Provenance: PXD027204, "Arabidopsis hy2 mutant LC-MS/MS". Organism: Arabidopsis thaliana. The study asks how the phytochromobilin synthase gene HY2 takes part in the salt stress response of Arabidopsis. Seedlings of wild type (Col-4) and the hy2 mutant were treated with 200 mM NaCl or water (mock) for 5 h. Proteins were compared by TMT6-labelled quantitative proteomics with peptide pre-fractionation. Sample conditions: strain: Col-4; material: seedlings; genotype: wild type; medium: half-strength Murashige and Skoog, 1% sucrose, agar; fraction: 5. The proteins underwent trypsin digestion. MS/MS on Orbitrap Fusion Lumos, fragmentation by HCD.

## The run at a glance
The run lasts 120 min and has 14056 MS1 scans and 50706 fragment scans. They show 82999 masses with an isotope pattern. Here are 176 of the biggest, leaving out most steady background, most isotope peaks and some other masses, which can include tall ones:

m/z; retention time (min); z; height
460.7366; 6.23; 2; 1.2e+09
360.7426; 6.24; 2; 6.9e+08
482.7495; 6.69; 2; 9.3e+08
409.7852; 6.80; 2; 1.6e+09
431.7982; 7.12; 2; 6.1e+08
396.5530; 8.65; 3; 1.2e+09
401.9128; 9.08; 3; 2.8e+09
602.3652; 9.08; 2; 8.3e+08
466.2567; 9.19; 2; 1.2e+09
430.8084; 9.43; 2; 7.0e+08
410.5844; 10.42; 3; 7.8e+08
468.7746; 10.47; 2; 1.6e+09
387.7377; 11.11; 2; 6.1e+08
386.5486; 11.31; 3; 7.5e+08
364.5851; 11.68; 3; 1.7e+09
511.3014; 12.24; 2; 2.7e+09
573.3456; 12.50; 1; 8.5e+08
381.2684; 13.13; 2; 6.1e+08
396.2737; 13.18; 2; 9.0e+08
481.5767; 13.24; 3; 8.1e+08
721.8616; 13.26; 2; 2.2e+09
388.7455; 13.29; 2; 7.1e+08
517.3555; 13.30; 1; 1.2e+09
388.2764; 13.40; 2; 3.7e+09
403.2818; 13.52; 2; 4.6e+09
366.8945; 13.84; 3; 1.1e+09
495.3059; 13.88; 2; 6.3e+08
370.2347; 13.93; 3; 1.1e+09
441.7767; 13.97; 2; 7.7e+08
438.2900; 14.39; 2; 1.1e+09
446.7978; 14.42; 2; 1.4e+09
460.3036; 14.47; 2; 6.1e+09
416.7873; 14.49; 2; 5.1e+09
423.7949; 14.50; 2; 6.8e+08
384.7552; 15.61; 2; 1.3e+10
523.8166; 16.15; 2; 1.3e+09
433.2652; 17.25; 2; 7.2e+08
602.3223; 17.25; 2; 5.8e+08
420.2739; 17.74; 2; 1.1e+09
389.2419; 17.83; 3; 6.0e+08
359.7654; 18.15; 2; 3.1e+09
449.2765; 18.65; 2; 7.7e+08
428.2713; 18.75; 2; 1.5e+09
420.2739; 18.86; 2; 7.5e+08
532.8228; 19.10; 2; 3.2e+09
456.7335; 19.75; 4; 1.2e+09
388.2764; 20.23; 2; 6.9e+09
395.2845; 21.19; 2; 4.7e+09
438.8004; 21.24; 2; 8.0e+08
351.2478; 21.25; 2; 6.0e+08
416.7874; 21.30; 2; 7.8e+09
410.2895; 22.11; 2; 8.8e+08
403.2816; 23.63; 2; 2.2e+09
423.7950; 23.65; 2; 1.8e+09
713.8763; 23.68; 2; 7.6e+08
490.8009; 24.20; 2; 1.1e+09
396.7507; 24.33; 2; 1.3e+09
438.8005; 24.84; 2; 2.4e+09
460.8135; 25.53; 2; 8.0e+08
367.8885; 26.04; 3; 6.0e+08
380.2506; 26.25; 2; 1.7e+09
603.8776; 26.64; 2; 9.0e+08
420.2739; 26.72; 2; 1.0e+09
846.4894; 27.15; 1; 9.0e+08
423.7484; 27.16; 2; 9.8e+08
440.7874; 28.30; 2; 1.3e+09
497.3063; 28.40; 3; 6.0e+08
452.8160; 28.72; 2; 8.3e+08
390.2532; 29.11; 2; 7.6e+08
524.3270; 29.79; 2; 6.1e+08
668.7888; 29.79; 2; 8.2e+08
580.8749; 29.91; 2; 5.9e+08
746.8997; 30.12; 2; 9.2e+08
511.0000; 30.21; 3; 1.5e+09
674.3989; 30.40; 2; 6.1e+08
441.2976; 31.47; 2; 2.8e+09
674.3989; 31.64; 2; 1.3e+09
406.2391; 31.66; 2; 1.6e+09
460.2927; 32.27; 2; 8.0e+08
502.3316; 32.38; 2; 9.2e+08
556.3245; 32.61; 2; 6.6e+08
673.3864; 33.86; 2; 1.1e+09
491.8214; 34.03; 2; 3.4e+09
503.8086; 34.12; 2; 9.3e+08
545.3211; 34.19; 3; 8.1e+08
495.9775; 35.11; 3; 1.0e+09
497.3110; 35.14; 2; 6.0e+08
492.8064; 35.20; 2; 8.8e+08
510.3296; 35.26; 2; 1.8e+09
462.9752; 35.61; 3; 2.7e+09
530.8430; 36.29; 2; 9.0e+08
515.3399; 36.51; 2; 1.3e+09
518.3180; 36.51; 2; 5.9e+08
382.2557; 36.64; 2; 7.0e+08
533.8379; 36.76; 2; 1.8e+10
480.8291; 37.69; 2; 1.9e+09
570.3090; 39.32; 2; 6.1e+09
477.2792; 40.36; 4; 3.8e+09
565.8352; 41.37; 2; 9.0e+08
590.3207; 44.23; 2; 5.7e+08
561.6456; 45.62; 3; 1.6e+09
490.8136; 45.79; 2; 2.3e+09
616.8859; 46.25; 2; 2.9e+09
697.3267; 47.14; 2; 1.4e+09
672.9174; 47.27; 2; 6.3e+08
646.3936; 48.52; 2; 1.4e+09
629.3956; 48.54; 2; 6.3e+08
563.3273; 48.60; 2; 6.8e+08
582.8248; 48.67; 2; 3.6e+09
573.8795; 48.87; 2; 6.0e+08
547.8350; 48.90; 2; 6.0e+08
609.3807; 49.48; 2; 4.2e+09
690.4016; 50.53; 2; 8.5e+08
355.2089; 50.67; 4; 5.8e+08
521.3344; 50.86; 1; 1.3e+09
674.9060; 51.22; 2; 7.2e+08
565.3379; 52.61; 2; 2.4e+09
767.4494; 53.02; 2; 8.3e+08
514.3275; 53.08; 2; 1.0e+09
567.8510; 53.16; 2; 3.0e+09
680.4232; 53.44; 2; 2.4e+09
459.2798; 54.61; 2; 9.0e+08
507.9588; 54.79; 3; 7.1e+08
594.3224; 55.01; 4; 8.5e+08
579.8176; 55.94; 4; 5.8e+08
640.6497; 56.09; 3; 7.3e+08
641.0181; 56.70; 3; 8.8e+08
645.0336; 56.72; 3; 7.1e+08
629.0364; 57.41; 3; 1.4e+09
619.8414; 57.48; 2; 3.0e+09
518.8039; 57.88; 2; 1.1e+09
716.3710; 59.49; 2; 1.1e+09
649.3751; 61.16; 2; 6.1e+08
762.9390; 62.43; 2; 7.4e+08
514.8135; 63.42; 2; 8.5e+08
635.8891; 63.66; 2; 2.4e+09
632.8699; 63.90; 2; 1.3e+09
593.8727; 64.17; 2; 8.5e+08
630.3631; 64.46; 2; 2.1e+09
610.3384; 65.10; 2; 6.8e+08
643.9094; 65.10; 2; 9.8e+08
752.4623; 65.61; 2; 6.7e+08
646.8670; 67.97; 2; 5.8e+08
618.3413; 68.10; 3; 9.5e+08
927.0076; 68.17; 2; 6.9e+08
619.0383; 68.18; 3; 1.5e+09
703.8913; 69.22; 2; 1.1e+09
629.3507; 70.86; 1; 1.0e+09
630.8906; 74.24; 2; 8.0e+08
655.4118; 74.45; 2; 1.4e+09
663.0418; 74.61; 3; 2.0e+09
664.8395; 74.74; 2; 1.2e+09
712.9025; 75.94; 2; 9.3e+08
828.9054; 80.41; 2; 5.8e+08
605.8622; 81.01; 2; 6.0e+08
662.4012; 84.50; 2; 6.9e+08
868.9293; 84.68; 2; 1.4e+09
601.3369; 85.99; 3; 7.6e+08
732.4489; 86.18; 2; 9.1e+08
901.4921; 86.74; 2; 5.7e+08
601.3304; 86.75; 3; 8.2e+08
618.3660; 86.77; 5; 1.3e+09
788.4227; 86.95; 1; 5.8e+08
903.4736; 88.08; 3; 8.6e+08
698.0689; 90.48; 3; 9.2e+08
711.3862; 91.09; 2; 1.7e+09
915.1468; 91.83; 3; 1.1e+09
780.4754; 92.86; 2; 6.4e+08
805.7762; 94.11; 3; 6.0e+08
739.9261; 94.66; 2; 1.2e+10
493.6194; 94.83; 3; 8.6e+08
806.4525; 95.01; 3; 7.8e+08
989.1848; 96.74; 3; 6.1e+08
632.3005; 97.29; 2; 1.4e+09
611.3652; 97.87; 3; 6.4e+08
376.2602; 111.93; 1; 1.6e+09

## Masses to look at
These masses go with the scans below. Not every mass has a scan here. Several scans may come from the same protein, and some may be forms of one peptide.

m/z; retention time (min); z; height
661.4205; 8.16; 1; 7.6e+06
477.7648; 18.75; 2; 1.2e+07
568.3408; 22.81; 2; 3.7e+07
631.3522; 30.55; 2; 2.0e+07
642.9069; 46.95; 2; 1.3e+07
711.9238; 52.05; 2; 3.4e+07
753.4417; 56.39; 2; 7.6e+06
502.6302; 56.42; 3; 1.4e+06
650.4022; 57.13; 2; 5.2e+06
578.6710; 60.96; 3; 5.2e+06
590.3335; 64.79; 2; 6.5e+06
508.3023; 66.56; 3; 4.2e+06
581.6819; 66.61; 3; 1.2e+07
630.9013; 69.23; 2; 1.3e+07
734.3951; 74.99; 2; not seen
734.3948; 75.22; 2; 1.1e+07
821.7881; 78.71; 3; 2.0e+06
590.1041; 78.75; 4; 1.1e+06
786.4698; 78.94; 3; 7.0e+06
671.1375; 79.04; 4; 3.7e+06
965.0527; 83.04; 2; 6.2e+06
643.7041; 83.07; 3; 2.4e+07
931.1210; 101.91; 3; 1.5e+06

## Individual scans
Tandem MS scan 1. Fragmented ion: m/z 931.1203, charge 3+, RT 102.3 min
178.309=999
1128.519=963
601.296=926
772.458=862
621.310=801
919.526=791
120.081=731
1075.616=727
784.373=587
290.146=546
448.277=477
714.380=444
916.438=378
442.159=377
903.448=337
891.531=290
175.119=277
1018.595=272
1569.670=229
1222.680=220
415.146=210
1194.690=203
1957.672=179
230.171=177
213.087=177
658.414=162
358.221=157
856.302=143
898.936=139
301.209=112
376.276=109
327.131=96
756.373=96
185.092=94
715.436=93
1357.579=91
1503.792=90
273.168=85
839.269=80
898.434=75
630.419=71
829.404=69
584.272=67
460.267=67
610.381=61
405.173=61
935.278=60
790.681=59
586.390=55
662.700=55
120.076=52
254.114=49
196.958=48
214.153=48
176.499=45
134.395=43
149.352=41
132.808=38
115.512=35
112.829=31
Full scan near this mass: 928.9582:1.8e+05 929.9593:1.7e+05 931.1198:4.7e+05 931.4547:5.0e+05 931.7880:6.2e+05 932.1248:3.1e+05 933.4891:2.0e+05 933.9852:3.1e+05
Assignments: 1128.519 is y10; 601.296 is y5; 772.458 is b6; 919.526 is b7; 120.081 is imm. F; 1075.616 is b9; 290.146 is y2; 448.277 is b2; 714.380 is y6; 916.438 is y8; 442.159 is internal PDND; 891.531 is a7; 175.119 is y1; 1018.595 is b8; 1569.670 is y14; 1222.680 is b10; 415.146 is internal DPDS; 1194.690 is a10; 230.171 is whole tag; 213.087 is internal PD; 658.414 is b4; 301.209 is b1; 327.131 is internal PDN; 185.092 is internal PD-CO; 715.436 is b5; 1357.579 is y12; 898.434 is y8-H2O; 630.419 is a4; 829.404 is y7; 584.272 is y5-NH3; 405.173 is y3
Possible identities:
#1 [TMT6plex]-AFPLGGFVGFPDNDPDSDIPVDDR	firm, 99%
From: Probable membrane metalloprotease ARASP2, chloroplastic (ARASP2, O23053)

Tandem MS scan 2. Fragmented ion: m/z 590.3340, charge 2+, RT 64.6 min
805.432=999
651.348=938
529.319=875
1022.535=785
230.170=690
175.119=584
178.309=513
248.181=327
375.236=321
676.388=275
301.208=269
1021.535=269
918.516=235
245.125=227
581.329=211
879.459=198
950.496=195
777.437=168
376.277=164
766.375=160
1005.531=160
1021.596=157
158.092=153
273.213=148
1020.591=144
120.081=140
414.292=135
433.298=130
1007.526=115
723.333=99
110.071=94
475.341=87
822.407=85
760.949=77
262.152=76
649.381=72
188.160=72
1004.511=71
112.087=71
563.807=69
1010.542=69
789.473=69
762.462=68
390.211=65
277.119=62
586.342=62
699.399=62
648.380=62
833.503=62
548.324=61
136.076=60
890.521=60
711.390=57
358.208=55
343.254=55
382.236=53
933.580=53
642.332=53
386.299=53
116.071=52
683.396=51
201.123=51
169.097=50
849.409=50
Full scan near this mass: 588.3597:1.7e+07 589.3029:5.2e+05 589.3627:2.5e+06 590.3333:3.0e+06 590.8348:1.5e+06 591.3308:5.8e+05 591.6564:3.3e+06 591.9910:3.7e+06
Assignments: 805.432 is b5; 651.348 is y5; 529.319 is b3; 230.170 is whole tag; 175.119 is y1; 375.236 is y3; 676.388 is b4; 301.208 is b1; 918.516 is b6; 245.125 is y2-NH3; 581.329 is p-H2O²⁺; 879.459 is y7; 777.437 is a5; 766.375 is y6; 158.092 is y1-NH3; 273.213 is a1; 120.081 is imm. F; 414.292 is b2; 262.152 is y2; 112.087 is imm. R-NH3; 277.119 is internal FE; 890.521 is a6; 358.208 is y3-NH3; 386.299 is a2; 201.123 is internal IS
Possible identities:
#1 [TMT6plex]-AIDFEISR	firm, 99%
From: Glutamyl-tRNA(Gln) amidotransferase subunit B, chloroplastic/mitochondrial (GATB, Q9FV81)

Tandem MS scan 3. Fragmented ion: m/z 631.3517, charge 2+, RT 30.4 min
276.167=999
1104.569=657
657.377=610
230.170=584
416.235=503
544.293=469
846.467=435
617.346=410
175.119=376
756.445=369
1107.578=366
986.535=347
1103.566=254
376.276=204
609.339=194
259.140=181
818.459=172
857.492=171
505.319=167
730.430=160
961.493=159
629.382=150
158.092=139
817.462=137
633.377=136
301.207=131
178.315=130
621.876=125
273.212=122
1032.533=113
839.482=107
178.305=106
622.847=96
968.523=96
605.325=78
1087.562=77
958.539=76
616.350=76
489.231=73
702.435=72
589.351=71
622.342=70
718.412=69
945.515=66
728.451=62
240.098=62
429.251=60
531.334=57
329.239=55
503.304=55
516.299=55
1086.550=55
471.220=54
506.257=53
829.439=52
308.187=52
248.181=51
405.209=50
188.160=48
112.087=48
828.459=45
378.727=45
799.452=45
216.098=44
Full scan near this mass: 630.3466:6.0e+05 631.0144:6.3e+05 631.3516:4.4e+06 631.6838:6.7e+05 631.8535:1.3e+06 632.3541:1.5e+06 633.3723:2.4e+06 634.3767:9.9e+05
Assignments: 276.167 is y2; 657.377 is b4; 230.170 is whole tag; 416.235 is b2; 544.293 is b3; 846.467 is y7; 175.119 is y1; 756.445 is b5; 986.535 is b7; 259.140 is y2-NH3; 857.492 is b6; 961.493 is y8; 629.382 is a4; 158.092 is y1-NH3; 301.207 is b1; 273.212 is a1; 839.482 is b6-H2O; 622.847 is p-H2O²⁺ 13C; 968.523 is b7-H2O; 605.325 is y5; 958.539 is a7; 489.231 is y4-NH3; 622.342 is p-H2O²⁺; 718.412 is y6; 728.451 is a5; 516.299 is a3; 506.257 is y4; 829.439 is y7-NH3; 405.209 is y3; 112.087 is imm. R-NH3; 828.459 is y7-H2O
Possible identities:
#1 [TMT6plex]-ADQIVTETR	firm, 99%
From: Glutamyl-tRNA(Gln) amidotransferase subunit B, chloroplastic/mitochondrial (GATB, Q9FV81)

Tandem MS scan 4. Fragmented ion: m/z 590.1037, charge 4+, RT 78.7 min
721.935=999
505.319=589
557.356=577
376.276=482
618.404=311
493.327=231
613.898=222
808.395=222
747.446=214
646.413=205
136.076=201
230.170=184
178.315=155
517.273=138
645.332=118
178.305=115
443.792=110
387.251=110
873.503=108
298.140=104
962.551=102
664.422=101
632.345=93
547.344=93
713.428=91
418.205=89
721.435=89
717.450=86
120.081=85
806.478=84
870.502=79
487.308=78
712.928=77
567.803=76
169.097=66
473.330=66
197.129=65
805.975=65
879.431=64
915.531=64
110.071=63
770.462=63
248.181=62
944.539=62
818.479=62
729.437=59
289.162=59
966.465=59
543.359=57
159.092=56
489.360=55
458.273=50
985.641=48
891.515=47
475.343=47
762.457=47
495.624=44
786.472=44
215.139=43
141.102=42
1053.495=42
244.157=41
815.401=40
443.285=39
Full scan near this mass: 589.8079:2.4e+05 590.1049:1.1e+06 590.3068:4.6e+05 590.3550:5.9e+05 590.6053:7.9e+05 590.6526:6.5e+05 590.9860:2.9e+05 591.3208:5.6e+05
Assignments: 721.935 is b9²⁺; 505.319 is y2; 557.356 is b6²⁺; 376.276 is y1; 618.404 is y3; 493.327 is b5²⁺; 613.898 is b7²⁺; 747.446 is y4; 230.170 is whole tag; 443.792 is b4²⁺; 387.251 is b3²⁺; 298.140 is internal PAE; 664.422 is b8²⁺; 713.428 is b9-NH3²⁺; 806.478 is b11²⁺ 13C; 870.502 is b12²⁺; 487.308 is y2-H2O; 712.928 is b9-H2O²⁺; 169.097 is internal PA; 197.129 is internal IT-H2O; 805.975 is b11²⁺; 915.531 is y6; 770.462 is b10²⁺; 818.479 is y5; 729.437 is y4-H2O; 458.273 is y6²⁺; 985.641 is b5; 786.472 is p³⁺; 215.139 is internal IT; 141.102 is internal PA-CO; 244.157 is y2-H2O²⁺
Possible identities:
#1 [TMT6plex]-AK[TMT6plex]DLVQITDPAEIEK[TMT6plex]	firm, 99%
From: Glutamyl-tRNA(Gln) amidotransferase subunit B, chloroplastic/mitochondrial (GATB, Q9FV81)

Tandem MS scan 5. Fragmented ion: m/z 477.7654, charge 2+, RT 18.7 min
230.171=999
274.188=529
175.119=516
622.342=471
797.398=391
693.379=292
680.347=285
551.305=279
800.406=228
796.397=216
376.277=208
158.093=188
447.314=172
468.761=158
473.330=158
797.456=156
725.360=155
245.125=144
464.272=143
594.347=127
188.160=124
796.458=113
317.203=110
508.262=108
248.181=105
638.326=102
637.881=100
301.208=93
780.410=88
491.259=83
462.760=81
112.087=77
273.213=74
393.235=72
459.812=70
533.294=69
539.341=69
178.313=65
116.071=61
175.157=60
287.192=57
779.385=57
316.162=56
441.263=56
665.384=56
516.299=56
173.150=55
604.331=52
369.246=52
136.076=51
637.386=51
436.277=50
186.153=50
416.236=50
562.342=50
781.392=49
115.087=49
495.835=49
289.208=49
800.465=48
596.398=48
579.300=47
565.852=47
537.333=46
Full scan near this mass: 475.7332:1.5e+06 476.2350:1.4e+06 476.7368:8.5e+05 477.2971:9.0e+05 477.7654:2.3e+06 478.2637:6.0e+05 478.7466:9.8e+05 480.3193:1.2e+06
Assignments: 230.171 is whole tag; 175.119 is y1; 622.342 is b4; 693.379 is b5; 551.305 is b3; 158.093 is y1-NH3; 468.761 is p-H2O²⁺; 245.125 is y2-NH3; 464.272 is b2; 594.347 is a4; 317.203 is b1; 638.326 is y6; 780.410 is b6; 491.259 is y5; 112.087 is imm. R-NH3; 533.294 is b3-H2O; 316.162 is y3-NH3; 665.384 is a5; 604.331 is b4-H2O; 436.277 is a2; 289.208 is a1
Possible identities:
#1 [TMT6plex]-SFSAASR	firm, 99%
From: Probable membrane metalloprotease ARASP2, chloroplastic (ARASP2, O23053)

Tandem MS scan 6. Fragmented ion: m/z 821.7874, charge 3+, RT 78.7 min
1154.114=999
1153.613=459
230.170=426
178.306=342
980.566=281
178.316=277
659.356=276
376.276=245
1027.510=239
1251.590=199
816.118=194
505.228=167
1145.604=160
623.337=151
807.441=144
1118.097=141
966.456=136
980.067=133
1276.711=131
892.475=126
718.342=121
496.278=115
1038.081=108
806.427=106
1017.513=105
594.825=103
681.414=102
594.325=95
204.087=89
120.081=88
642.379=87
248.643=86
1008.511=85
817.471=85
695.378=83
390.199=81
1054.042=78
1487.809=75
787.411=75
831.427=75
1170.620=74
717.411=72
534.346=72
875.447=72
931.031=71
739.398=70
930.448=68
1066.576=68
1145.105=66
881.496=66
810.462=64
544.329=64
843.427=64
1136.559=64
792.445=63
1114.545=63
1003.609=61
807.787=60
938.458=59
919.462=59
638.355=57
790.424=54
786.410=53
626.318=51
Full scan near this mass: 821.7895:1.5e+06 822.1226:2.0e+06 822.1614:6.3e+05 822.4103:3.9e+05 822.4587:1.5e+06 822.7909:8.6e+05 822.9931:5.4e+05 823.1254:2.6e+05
Assignments: 230.170 is whole tag; 980.566 is y16²⁺ 13C; 376.276 is y1; 816.118 is p-NH3³⁺; 505.228 is b2; 980.067 is y16²⁺; 1276.711 is y10; 718.342 is b4; 496.278 is y7-H2O²⁺; 594.825 is b8²⁺ 13C; 681.414 is y4; 594.325 is b8²⁺; 120.081 is imm. F; 390.199 is b1; 831.427 is b5; 1170.620 is b8-NH3; 534.346 is y3; 1066.576 is y8; 881.496 is y6; 810.462 is y5; 792.445 is y5-H2O
Possible identities:
#1 [TMT6plex]-C[Carbamidomethyl]DVNISIRPIGQAEFGTK[TMT6plex]	firm, 99%
From: Glutamyl-tRNA(Gln) amidotransferase subunit B, chloroplastic/mitochondrial (GATB, Q9FV81)

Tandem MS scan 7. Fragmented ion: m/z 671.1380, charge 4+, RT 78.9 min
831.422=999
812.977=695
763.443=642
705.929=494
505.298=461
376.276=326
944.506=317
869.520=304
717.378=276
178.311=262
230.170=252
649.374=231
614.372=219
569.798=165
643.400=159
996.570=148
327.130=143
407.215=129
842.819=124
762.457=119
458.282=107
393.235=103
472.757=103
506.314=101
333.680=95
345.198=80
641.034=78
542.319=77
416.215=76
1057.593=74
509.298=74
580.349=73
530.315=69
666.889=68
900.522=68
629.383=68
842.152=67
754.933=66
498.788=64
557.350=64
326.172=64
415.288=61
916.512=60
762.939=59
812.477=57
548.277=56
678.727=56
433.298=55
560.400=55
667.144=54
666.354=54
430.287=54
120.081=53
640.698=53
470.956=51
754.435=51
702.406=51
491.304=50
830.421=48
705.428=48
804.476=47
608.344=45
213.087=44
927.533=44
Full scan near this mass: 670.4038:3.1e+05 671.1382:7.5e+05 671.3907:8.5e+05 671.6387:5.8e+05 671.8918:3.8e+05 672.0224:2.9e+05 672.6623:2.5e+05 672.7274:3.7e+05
Assignments: 831.422 is b6; 812.977 is y11²⁺; 763.443 is y10²⁺; 705.929 is y9²⁺; 505.298 is b3; 376.276 is y1; 944.506 is b7; 869.520 is y12²⁺; 717.378 is b5; 230.170 is whole tag; 649.374 is y4; 996.570 is y7; 327.130 is internal PDN; 762.457 is y5; 641.034 is b14³⁺ 13C; 542.319 is y11³⁺; 1057.593 is b8; 509.298 is y10³⁺; 530.315 is internal N[Deamidated]GK[TMT6plex]; 629.383 is internal VN[Deamidated]GK[TMT6plex]; 754.933 is y10-NH3²⁺; 498.788 is y7²⁺; 415.288 is internal GK[TMT6plex]; 916.512 is a7; 120.081 is imm. F; 640.698 is b14³⁺; 470.956 is y9³⁺; 754.435 is y10-H2O²⁺; 491.304 is y2; 213.087 is internal PD
Possible identities:
#1 [TMT6plex]-FGAPDNILVN[Deamidated]GK[TMT6plex]PHLGTDK[TMT6plex]	firm, 99%
From: hypothetical protein (AT9943_LOCUS17149, A0A7G2F241)

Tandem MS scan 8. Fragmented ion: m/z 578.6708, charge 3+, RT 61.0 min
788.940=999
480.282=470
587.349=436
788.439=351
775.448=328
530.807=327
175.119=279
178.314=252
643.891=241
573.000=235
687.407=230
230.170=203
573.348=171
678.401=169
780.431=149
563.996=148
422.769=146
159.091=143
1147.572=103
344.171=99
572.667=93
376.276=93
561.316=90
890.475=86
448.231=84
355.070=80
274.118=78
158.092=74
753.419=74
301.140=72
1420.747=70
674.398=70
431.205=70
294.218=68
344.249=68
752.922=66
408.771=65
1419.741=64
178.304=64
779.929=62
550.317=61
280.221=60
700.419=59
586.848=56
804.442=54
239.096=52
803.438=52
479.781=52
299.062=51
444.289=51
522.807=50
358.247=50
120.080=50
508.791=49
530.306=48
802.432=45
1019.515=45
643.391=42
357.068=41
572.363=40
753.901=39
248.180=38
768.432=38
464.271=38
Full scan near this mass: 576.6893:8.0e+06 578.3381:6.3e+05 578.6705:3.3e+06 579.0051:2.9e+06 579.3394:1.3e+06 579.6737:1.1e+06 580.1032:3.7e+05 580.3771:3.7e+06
Assignments: 480.282 is b4²⁺; 587.349 is b6²⁺; 775.448 is y6; 530.807 is b5²⁺; 175.119 is y1; 643.891 is b7²⁺; 573.000 is p-NH3³⁺; 687.407 is b8²⁺; 230.170 is whole tag; 678.401 is b8-H2O²⁺; 422.769 is b3²⁺; 159.091 is imm. W; 1147.572 is y9; 344.171 is y2-NH3; 572.667 is p-H2O³⁺; 561.316 is y4; 890.475 is y7; 448.231 is y3; 274.118 is internal SW; 158.092 is y1-NH3; 674.398 is y5; 431.205 is y3-NH3; 294.218 is b1²⁺; 358.247 is b2²⁺; 1019.515 is y8
Possible identities:
#1 [TMT6plex]-K[TMT6plex]QEDTIISWR	firm, 99%
From: Binding protein (SMEK1, F4JC31)

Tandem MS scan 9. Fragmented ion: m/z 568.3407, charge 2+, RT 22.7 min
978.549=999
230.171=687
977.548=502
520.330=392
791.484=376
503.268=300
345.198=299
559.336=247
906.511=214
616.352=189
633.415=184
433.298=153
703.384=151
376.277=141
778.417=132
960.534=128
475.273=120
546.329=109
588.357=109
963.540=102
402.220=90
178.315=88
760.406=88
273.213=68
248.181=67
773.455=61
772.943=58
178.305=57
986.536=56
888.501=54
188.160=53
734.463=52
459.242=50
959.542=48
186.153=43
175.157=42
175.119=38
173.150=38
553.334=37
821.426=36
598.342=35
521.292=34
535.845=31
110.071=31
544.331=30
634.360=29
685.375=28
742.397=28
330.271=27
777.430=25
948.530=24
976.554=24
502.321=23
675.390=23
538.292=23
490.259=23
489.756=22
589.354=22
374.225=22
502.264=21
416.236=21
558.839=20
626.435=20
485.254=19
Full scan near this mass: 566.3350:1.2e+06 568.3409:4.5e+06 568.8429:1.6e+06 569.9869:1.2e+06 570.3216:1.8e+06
Assignments: 230.171 is whole tag; 520.330 is y3; 791.484 is y6; 503.268 is b3; 345.198 is b1; 559.336 is p-H2O²⁺; 616.352 is b4; 633.415 is y4; 433.298 is y2; 703.384 is b5; 376.277 is y1; 475.273 is a3; 588.357 is a4; 402.220 is b2; 760.406 is b6; 734.463 is y5; 598.342 is b4-H2O; 685.375 is b5-H2O; 742.397 is b6-H2O; 502.321 is y3-H2O; 675.390 is a5; 374.225 is a2; 485.254 is b3-H2O
Possible identities:
#1 [TMT6plex]-DGTISGK[TMT6plex]	firm, 99%
From: Glutamyl-tRNA(Gln) amidotransferase subunit B, chloroplastic/mitochondrial (GATB, Q9FV81)

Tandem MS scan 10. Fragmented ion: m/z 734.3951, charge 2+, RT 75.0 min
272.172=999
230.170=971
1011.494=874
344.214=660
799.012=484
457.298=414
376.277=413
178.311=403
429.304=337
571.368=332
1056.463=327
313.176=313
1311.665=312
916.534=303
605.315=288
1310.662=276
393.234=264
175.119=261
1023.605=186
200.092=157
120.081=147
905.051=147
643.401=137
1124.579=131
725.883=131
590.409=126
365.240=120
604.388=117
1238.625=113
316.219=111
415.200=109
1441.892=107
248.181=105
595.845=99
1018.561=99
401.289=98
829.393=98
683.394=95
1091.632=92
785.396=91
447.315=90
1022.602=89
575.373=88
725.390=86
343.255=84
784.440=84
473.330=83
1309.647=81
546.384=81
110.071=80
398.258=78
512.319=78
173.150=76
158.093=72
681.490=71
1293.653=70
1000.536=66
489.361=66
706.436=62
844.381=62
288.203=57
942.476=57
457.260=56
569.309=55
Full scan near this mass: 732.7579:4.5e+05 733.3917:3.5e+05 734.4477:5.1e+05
Assignments: 230.170 is whole tag; 1011.494 is y9; 344.214 is b1; 457.298 is b2; 429.304 is a2; 175.119 is y1; 120.081 is imm. F; 1124.579 is y10; 725.883 is p-NH3²⁺; 316.219 is a1; 683.394 is b4; 785.396 is y7; 725.390 is p-H2O²⁺; 784.440 is b5; 158.093 is y1-NH3; 1000.536 is b7-H2O
Possible identities:
#1 [TMT6plex]-NIPETFSFAGR	firm, 99%
From: Probable membrane metalloprotease ARASP2, chloroplastic (ARASP2, O23053)

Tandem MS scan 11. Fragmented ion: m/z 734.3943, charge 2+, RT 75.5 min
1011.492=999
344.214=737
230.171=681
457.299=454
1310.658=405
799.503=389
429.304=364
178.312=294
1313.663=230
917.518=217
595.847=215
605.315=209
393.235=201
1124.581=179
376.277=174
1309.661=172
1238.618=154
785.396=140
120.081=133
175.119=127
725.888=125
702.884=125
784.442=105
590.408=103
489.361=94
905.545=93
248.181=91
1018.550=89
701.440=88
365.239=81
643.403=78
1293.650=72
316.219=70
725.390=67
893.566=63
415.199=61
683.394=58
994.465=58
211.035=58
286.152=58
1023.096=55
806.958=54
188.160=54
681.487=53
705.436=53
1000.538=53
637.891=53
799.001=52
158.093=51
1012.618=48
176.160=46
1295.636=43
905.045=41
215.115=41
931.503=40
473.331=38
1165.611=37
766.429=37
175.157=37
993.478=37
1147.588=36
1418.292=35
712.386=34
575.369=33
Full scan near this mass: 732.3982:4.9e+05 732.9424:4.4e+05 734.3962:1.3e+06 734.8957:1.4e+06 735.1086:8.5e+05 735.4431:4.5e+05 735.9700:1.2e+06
Same precursor as scan 10. The peaks in common include that scan's b1, b2, b4, b5, y1, y7, y9 and y10.
Assignments: 1011.492 is y9; 344.214 is b1; 230.171 is whole tag; 457.299 is b2; 429.304 is a2; 1124.581 is y10; 785.396 is y7; 120.081 is imm. F; 175.119 is y1; 725.888 is p-NH3²⁺; 784.442 is b5; 1018.550 is b7; 316.219 is a1; 725.390 is p-H2O²⁺; 683.394 is b4; 994.465 is y9-NH3; 286.152 is y3-NH3; 1000.538 is b7-H2O; 158.093 is y1-NH3; 215.115 is y2-NH3; 931.503 is b6; 1165.611 is b8; 766.429 is b5-H2O; 993.478 is y9-H2O
Possible identities:
#1 [TMT6plex]-NIPETFSFAGR	firm, 99%
From: Probable membrane metalloprotease ARASP2, chloroplastic (ARASP2, O23053)

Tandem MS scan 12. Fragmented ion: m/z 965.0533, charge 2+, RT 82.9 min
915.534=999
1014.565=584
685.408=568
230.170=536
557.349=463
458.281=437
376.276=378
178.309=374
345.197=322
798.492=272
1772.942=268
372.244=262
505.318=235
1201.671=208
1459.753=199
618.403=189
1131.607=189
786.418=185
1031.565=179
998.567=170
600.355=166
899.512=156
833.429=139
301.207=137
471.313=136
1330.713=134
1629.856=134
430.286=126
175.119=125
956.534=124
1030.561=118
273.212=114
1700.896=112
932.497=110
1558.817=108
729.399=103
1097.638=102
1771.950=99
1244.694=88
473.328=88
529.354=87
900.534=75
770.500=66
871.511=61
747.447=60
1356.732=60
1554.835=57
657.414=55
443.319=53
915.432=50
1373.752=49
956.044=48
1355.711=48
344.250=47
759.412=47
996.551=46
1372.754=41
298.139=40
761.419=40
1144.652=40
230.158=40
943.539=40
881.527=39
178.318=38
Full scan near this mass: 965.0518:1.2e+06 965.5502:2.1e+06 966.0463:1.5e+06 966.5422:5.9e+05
Relative to scan 4, the neutral mass is about 428.29 Da lighter. Recurring here: that scan's y1, y2, y3, y4 and y6. Moved by the same mass: that scan's b5 to 557.349 (b3 here).
Assignments: 915.534 is y6; 1014.565 is b7; 685.408 is b4; 230.170 is whole tag; 557.349 is b3; 458.281 is b2; 376.276 is y1; 345.197 is b1; 798.492 is b5; 505.318 is y2; 618.403 is y3; 1131.607 is y8; 430.286 is a2; 956.534 is p-NH3²⁺; 1030.561 is y7; 1244.694 is y9; 529.354 is a3; 770.500 is a5; 747.447 is y4; 657.414 is a4; 1373.752 is y10 13C; 956.044 is p-H2O²⁺; 996.551 is b7-H2O; 1372.754 is y10; 298.139 is internal PAE; 881.527 is b6-H2O
Possible identities:
#1 [TMT6plex]-DLVQITDPAEIEK[TMT6plex]	firm, 99%
From: Glutamyl-tRNA(Gln) amidotransferase subunit B, chloroplastic/mitochondrial (GATB, Q9FV81)

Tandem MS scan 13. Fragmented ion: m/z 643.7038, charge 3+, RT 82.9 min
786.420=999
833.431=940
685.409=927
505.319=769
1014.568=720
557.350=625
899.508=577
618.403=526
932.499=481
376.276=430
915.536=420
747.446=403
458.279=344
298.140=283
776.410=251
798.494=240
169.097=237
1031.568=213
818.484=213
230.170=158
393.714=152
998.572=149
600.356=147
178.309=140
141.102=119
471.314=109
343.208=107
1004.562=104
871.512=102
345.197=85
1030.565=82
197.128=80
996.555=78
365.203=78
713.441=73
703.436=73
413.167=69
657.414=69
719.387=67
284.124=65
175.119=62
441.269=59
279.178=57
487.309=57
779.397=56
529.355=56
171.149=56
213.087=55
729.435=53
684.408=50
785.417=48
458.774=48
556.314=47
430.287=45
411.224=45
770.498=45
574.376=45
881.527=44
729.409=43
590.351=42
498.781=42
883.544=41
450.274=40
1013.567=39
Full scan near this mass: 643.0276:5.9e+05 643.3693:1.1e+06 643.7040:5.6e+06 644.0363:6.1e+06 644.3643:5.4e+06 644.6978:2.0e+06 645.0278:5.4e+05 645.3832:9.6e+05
Same neutral mass as scan 12, at another charge and at about the same time. The peaks in common include scan 12's b5, b7, y1, y2, y3, y4, y6 and y7.
Assignments: 685.409 is b4; 505.319 is y2; 1014.568 is b7; 557.350 is b3; 618.403 is y3; 376.276 is y1; 915.536 is y6; 747.446 is y4; 458.279 is b2; 298.140 is internal PAE; 798.494 is b5; 169.097 is internal PA; 818.484 is y5; 230.170 is whole tag; 141.102 is internal PA-CO; 345.197 is b1; 1030.565 is y7; 996.555 is b7-H2O; 413.167 is internal DPAE; 657.414 is a4; 284.124 is internal DPA; 487.309 is y2-H2O; 529.355 is a3; 213.087 is internal DP; 729.435 is y4-H2O; 430.287 is a2; 411.224 is internal PAEI; 770.498 is a5; 881.527 is b6-H2O
Possible identities:
#1 [TMT6plex]-DLVQITDPAEIEK[TMT6plex]	firm, 99%
From: Glutamyl-tRNA(Gln) amidotransferase subunit B, chloroplastic/mitochondrial (GATB, Q9FV81)

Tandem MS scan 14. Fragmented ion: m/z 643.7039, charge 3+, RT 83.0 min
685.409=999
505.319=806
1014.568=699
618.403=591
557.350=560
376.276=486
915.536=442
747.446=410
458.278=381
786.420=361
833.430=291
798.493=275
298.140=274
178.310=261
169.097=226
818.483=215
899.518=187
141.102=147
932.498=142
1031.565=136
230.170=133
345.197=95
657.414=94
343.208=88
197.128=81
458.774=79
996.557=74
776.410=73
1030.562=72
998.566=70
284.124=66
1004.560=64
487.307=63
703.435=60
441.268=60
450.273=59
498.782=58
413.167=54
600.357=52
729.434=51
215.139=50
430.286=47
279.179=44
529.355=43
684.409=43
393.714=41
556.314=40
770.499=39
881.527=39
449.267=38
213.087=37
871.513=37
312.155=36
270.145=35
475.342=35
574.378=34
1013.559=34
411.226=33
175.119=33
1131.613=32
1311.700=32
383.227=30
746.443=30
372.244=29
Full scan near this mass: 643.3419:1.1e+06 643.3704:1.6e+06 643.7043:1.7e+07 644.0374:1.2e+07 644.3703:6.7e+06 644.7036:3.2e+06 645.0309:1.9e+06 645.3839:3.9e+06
Same precursor as scan 13 and at about the same time. The peaks in common include that scan's b7, y1, y2, y3, y4, y5, y6 and y7.
Assignments: 685.409 is b4; 505.319 is y2; 1014.568 is b7; 618.403 is y3; 557.350 is b3; 376.276 is y1; 915.536 is y6; 747.446 is y4; 458.278 is b2; 798.493 is b5; 298.140 is internal PAE; 169.097 is internal PA; 818.483 is y5; 141.102 is internal PA-CO; 230.170 is whole tag; 345.197 is b1; 657.414 is a4; 197.128 is internal IT-H2O; 996.557 is b7-H2O; 1030.562 is y7; 284.124 is internal DPA; 487.307 is y2-H2O; 413.167 is internal DPAE; 729.434 is y4-H2O; 215.139 is internal IT; 430.286 is a2; 529.355 is a3; 770.499 is a5; 881.527 is b6-H2O; 449.267 is y6-H2O²⁺; 213.087 is internal DP; 411.226 is internal PAEI; 1131.613 is y8; 1311.700 is b10
Possible identities:
#1 [TMT6plex]-DLVQITDPAEIEK[TMT6plex]	firm, 99%
From: Glutamyl-tRNA(Gln) amidotransferase subunit B, chloroplastic/mitochondrial (GATB, Q9FV81)

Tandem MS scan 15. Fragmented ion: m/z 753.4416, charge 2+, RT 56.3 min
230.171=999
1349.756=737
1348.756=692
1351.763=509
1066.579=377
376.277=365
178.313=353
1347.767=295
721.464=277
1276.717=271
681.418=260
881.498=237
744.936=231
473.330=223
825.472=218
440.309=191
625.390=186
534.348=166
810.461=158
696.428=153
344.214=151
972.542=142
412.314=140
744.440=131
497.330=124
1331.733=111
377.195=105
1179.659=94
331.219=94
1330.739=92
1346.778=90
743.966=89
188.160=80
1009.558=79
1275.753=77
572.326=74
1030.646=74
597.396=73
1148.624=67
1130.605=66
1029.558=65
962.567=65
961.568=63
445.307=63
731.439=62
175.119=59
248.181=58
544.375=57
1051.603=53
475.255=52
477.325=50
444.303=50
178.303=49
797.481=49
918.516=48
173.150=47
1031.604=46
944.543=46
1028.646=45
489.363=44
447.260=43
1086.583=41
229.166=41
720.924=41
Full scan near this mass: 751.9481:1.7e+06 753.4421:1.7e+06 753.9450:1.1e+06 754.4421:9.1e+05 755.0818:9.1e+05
Against scan 6, this peptide measures about 957.47 Da lighter. The peaks in common include that scan's y1, y3, y4, y5, y6 and y8.
Assignments: 230.171 is whole tag; 1066.579 is y8; 376.277 is y1; 681.418 is y4; 881.498 is y6; 744.936 is p-NH3²⁺; 825.472 is b6; 440.309 is b2; 625.390 is b4; 534.348 is y3; 810.461 is y5; 696.428 is b5; 972.542 is b7; 412.314 is a2; 744.440 is p-H2O²⁺; 497.330 is b3; 1179.659 is y9; 1009.558 is y7; 597.396 is a4; 1130.605 is b9; 1029.558 is b8; 477.325 is y2; 797.481 is a6; 944.543 is a7
Possible identities:
#1 [TMT6plex]-PIGQAEFGTK[TMT6plex]	firm, 99%
From: Glutamyl-tRNA(Gln) amidotransferase subunit B, chloroplastic/mitochondrial (GATB, Q9FV81)

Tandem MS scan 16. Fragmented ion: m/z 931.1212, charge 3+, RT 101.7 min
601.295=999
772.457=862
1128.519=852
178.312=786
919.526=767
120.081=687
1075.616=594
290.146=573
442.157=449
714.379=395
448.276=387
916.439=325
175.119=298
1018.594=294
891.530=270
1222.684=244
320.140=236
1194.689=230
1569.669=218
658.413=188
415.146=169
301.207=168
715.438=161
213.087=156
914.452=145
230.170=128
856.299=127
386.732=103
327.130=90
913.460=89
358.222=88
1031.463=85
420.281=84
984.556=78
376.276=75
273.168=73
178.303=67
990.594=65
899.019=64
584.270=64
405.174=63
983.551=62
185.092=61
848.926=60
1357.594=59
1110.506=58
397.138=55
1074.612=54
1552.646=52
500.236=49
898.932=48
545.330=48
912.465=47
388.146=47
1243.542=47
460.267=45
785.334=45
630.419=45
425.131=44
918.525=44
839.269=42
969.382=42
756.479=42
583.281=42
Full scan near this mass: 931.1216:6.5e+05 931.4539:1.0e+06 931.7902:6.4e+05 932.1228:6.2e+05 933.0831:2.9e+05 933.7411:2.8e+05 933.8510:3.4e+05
Same precursor as scan 1. Shared peaks include scan 1's y2, y3, y5, y6, y8, y10, y12 and y14.
Assignments: 601.295 is y5; 772.457 is b6; 1128.519 is y10; 919.526 is b7; 120.081 is imm. F; 1075.616 is b9; 290.146 is y2; 442.157 is internal PDND; 714.379 is y6; 448.276 is b2; 916.439 is y8; 175.119 is y1; 1018.594 is b8; 891.530 is a7; 1222.684 is b10; 1194.689 is a10; 1569.669 is y14; 658.413 is b4; 415.146 is internal DPDS; 301.207 is b1; 715.438 is b5; 213.087 is internal PD; 230.170 is whole tag; 327.130 is internal PDN; 1031.463 is y9; 420.281 is a2; 990.594 is a8; 584.270 is y5-NH3; 405.174 is y3; 185.092 is internal PD-CO; 1357.594 is y12; 1110.506 is y10-H2O; 1552.646 is y14-NH3; 545.330 is b3; 388.146 is y3-NH3; 1243.542 is y11; 785.334 is y14²⁺; 630.419 is a4; 583.281 is y5-H2O
Possible identities:
#1 [TMT6plex]-AFPLGGFVGFPDNDPDSDIPVDDR	firm, 99%
From: Probable membrane metalloprotease ARASP2, chloroplastic (ARASP2, O23053)

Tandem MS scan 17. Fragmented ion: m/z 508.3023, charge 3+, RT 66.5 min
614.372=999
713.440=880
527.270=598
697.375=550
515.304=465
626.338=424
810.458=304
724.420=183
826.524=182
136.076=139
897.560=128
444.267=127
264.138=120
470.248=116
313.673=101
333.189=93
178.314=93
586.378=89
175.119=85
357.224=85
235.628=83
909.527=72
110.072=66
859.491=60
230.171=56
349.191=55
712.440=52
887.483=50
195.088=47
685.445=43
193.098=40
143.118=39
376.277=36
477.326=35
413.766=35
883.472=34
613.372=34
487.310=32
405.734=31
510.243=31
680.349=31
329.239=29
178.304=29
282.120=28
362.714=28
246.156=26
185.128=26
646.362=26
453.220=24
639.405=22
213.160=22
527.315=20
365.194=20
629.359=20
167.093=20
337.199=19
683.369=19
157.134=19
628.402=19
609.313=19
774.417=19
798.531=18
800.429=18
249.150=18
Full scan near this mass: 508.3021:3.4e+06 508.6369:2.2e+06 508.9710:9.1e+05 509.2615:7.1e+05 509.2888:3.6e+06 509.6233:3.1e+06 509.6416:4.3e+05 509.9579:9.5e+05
Assignments: 614.372 is b4; 713.440 is b5; 527.270 is y5; 697.375 is y7; 515.304 is b3; 626.338 is y6; 810.458 is y8; 826.524 is b6; 897.560 is b7; 444.267 is b2; 264.138 is y5²⁺; 470.248 is y4; 313.673 is y6²⁺; 333.189 is y3; 586.378 is a4; 175.119 is y1; 235.628 is y4²⁺; 909.527 is y9; 110.072 is imm. H; 230.171 is whole tag; 349.191 is y7²⁺; 195.088 is internal GH; 685.445 is a5; 487.310 is a3; 405.734 is y8²⁺; 510.243 is y5-NH3; 680.349 is y7-NH3; 329.239 is b1; 282.120 is internal GHS; 246.156 is y2; 185.128 is internal LA; 453.220 is y4-NH3; 213.160 is internal VL; 365.194 is internal AVGH; 167.093 is internal GH-CO; 157.134 is internal LA-CO; 609.313 is y6-NH3; 798.531 is a6
Possible identities:
#1 [TMT6plex]-VDAVVLAVGHSAR	firm, 99%
From: hypothetical protein (AT9943_LOCUS17149, A0A7G2F241)

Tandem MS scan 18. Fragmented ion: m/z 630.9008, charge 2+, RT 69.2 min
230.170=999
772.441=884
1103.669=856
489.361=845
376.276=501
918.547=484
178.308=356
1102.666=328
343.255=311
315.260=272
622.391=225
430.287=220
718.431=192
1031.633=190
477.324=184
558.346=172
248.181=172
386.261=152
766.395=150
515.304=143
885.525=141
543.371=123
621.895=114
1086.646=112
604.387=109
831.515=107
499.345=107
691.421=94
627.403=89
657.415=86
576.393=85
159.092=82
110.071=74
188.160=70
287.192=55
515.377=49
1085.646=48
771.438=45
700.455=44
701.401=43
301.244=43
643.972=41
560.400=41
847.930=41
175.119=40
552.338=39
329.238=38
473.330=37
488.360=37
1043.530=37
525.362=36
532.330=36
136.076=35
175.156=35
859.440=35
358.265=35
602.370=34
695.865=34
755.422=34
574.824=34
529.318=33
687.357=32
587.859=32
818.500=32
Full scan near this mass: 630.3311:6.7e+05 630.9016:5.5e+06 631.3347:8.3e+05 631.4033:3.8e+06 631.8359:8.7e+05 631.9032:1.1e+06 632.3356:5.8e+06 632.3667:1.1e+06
Assignments: 230.170 is whole tag; 772.441 is b5; 489.361 is y2; 376.276 is y1; 918.547 is y6; 343.255 is b1; 315.260 is a1; 622.391 is p-NH3²⁺; 430.287 is b2; 718.431 is y4; 885.525 is b6; 543.371 is b3; 621.895 is p-H2O²⁺; 604.387 is y3; 831.515 is y5; 657.415 is b4; 515.377 is a3; 701.401 is y4-NH3; 525.362 is b3-H2O; 358.265 is y1-H2O; 755.422 is b5-NH3
Possible identities:
#1 [TMT6plex]-LSINDIK[TMT6plex]	firm, 99%
From: Glutamyl-tRNA(Gln) amidotransferase subunit B, chloroplastic/mitochondrial (GATB, Q9FV81)

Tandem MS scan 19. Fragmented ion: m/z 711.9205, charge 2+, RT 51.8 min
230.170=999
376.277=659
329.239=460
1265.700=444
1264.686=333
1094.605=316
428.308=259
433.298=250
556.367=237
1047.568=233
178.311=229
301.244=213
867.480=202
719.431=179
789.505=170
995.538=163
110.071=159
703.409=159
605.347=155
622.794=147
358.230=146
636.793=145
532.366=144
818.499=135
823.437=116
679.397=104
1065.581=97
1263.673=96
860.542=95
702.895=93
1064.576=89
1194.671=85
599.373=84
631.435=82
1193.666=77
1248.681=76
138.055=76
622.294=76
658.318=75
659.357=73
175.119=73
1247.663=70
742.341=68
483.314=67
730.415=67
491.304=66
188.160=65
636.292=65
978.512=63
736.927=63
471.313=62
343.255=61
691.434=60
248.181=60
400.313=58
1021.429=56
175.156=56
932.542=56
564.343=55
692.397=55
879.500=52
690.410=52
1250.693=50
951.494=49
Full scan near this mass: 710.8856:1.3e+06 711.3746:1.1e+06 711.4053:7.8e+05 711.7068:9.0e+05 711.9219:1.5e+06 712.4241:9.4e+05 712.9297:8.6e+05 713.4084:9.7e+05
Assignments: 230.170 is whole tag; 376.277 is y1; 329.239 is b1; 1094.605 is y7; 428.308 is b2; 556.367 is b3; 1047.568 is b7; 301.244 is a1; 867.480 is y5; 719.431 is b4; 995.538 is y6; 703.409 is p-NH3²⁺; 605.347 is y3; 818.499 is b5; 491.304 is y2; 978.512 is y6-NH3; 691.434 is a4; 400.313 is a2; 932.542 is b6
Possible identities:
#1 [TMT6plex]-VVQYVNDK[TMT6plex]	firm, 99%
From: hypothetical protein (AT9943_LOCUS17149, A0A7G2F241)

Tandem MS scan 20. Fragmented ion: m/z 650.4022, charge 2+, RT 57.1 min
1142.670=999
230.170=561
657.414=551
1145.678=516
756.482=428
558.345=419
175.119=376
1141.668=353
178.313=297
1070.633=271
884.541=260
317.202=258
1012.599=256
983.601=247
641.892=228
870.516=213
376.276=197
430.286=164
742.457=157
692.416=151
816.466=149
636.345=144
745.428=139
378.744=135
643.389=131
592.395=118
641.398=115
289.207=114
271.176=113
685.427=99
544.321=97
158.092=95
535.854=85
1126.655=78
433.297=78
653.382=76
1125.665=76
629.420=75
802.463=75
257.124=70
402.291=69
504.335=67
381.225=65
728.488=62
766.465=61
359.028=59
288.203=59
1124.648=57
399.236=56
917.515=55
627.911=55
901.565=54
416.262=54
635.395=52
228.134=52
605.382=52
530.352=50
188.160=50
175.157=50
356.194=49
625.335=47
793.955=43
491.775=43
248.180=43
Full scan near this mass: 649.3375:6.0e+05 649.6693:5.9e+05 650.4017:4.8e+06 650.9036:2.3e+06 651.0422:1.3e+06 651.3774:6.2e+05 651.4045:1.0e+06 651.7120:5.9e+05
Assignments: 230.170 is whole tag; 657.414 is b4; 756.482 is b5; 558.345 is b3; 175.119 is y1; 884.541 is b6; 317.202 is b1; 1012.599 is b7; 983.601 is y8; 641.892 is p-NH3²⁺; 870.516 is y7; 430.286 is b2; 742.457 is y6; 643.389 is y5; 641.398 is p-H2O²⁺; 289.207 is a1; 271.176 is y2-NH3; 544.321 is y4; 158.092 is y1-NH3; 629.420 is a4; 257.124 is internal QQ; 402.291 is a2; 728.488 is a5; 288.203 is y2; 399.236 is y3-NH3; 416.262 is y3; 228.134 is internal QV; 530.352 is a3; 356.194 is internal VQQ
Possible identities:
#1 [TMT6plex]-SLQVVQQLR	firm, 99%
From: Binding protein (SMEK1, F4JC31)
Likely interfering peptide: [TMT6plex]-LVSSEATTQLSTQK[TMT6plex] [z=3] - 376.276 is y1; 504.335 is y2; 605.382 is y3; 692.416 is y4; 745.428 is b5; 816.466 is b6; 917.515 is b7

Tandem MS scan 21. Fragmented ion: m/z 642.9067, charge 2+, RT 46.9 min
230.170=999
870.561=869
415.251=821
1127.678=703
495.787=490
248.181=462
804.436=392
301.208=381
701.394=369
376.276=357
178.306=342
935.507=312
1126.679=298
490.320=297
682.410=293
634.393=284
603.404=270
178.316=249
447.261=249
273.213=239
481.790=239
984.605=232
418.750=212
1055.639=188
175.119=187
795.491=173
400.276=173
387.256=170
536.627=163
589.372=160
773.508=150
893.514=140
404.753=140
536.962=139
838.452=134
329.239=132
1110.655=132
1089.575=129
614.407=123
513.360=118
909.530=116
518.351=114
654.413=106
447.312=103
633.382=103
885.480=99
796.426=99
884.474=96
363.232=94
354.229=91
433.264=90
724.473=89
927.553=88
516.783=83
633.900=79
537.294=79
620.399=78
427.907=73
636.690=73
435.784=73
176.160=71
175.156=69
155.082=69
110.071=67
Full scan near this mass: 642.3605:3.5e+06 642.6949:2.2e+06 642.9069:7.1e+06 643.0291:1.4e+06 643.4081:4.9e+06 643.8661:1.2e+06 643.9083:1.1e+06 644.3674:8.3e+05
Assignments: 230.170 is whole tag; 870.561 is y6; 415.251 is b2; 301.208 is b1; 376.276 is y1; 490.320 is y2; 682.410 is b5; 634.393 is p-NH3²⁺; 603.404 is y3; 273.213 is a1; 984.605 is y7; 795.491 is b6; 387.256 is y5²⁺; 773.508 is y5; 909.530 is b7; 654.413 is a5; 633.900 is p-H2O²⁺; 435.784 is y6²⁺
Possible identities:
#1 [TMT6plex]-ANPGLLNK[TMT6plex]	firm, 99%
From: Glutamyl-tRNA(Gln) amidotransferase subunit B, chloroplastic/mitochondrial (GATB, Q9FV81)

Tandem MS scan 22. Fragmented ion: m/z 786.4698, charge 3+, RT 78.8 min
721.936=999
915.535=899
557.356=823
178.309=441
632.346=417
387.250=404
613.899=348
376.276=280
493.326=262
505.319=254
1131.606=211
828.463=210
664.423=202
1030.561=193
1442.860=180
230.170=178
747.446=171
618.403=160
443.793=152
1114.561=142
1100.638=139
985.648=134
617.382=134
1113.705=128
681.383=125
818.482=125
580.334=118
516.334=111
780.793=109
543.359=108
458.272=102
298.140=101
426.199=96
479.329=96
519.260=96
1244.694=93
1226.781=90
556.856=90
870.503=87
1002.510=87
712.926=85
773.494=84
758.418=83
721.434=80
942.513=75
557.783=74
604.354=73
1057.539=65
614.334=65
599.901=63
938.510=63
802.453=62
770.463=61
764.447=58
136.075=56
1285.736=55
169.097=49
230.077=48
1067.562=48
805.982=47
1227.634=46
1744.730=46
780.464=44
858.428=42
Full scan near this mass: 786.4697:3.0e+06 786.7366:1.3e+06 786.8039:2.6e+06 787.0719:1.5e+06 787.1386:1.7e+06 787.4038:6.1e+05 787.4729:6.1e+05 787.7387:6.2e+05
The same neutral mass as scan 4, in a different charge state and at about the same time. Shared peaks include that scan's b12²⁺, y1, y2, y3, y4, y5, y6 and y6²⁺.
Assignments: 721.936 is b9²⁺; 915.535 is y6; 557.356 is b6²⁺; 387.250 is b3²⁺; 613.899 is b7²⁺; 376.276 is y1; 493.326 is b5²⁺; 505.319 is y2; 1131.606 is y8; 664.423 is b8²⁺; 1030.561 is y7; 1442.860 is b9; 230.170 is whole tag; 747.446 is y4; 618.403 is y3; 443.793 is b4²⁺; 985.648 is b5; 1113.705 is b6; 818.482 is y5; 780.793 is p-NH3³⁺; 458.272 is y6²⁺; 298.140 is internal PAE; 1244.694 is y9; 1226.781 is b7; 870.503 is b12²⁺; 712.926 is b9-H2O²⁺; 773.494 is b3; 614.334 is y9-NH3²⁺; 770.463 is b10²⁺; 169.097 is internal PA; 805.982 is b11²⁺; 780.464 is p-H2O³⁺
Possible identities:
#1 [TMT6plex]-AK[TMT6plex]DLVQITDPAEIEK[TMT6plex]	firm, 99%
From: Glutamyl-tRNA(Gln) amidotransferase subunit B, chloroplastic/mitochondrial (GATB, Q9FV81)
Likely interfering peptide: [TMT6plex]-SDSLPVNDGLESSFTGM[Oxidation]K[TMT6plex] [z=3] - 519.260 is b3; 580.334 is y3; 632.346 is b4; 681.383 is y4; 828.463 is b6; 942.513 is b7; 1002.510 is y7; 1057.539 is b8; 1114.561 is b9

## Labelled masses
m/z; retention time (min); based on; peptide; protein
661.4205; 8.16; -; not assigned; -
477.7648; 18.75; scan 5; [TMT6plex]-SFSAASR; ARASP2
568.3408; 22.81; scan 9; [TMT6plex]-DGTISGK[TMT6plex]; GATB
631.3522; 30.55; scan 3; [TMT6plex]-ADQIVTETR; GATB
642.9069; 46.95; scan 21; [TMT6plex]-ANPGLLNK[TMT6plex]; GATB
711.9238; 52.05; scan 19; [TMT6plex]-VVQYVNDK[TMT6plex]; hypothetical protein (A0A7G2F241)
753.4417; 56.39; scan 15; [TMT6plex]-PIGQAEFGTK[TMT6plex]; GATB
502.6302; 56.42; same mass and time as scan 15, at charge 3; [TMT6plex]-PIGQAEFGTK[TMT6plex]; GATB
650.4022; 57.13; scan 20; [TMT6plex]-SLQVVQQLR; SMEK1
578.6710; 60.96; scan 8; [TMT6plex]-K[TMT6plex]QEDTIISWR; SMEK1
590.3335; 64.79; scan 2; [TMT6plex]-AIDFEISR; GATB
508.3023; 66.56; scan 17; [TMT6plex]-VDAVVLAVGHSAR; hypothetical protein (A0A7G2F241)
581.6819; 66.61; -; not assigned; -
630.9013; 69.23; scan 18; [TMT6plex]-LSINDIK[TMT6plex]; GATB
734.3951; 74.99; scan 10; [TMT6plex]-NIPETFSFAGR; ARASP2
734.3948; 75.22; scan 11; [TMT6plex]-NIPETFSFAGR; ARASP2
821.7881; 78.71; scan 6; [TMT6plex]-C[Carbamidomethyl]DVNISIRPIGQAEFGTK[TMT6plex]; GATB
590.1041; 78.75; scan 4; [TMT6plex]-AK[TMT6plex]DLVQITDPAEIEK[TMT6plex]; GATB
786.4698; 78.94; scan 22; [TMT6plex]-AK[TMT6plex]DLVQITDPAEIEK[TMT6plex]; GATB
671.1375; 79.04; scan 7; [TMT6plex]-FGAPDNILVN[Deamidated]GK[TMT6plex]PHLGTDK[TMT6plex]; hypothetical protein (A0A7G2F241)
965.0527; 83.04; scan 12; [TMT6plex]-DLVQITDPAEIEK[TMT6plex]; GATB
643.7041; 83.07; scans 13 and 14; [TMT6plex]-DLVQITDPAEIEK[TMT6plex]; GATB
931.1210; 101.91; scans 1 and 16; [TMT6plex]-AFPLGGFVGFPDNDPDSDIPVDDR; ARASP2

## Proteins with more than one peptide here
- Scans 1, 5, 10, 11 and 16: 3 peptides of Probable membrane metalloprotease ARASP2, chloroplastic (ARASP2, O23053). These scans cover residues 136-159, 214-220 and 304-314 of its 441 residues.
- Scans 2, 3, 4, 6, 9, 12, 13, 14, 15, 18, 21 and 22: 9 peptides of Glutamyl-tRNA(Gln) amidotransferase subunit B, chloroplastic/mitochondrial (GATB, Q9FV81). These scans cover residues 264-281, 296-303, 313-321, 431-437, 452-458, 480-494 and 533-540 of its 550 residues.
- Scans 7, 17 and 19: 3 peptides of hypothetical protein (AT9943_LOCUS17149, A0A7G2F241). These scans cover residues 633-651, 707-719 and 776-783 of its 1039 residues.
- Scans 8 and 20: 2 peptides of Binding protein (SMEK1, F4JC31). These scans cover residues 73-82 and 364-372 of its 886 residues.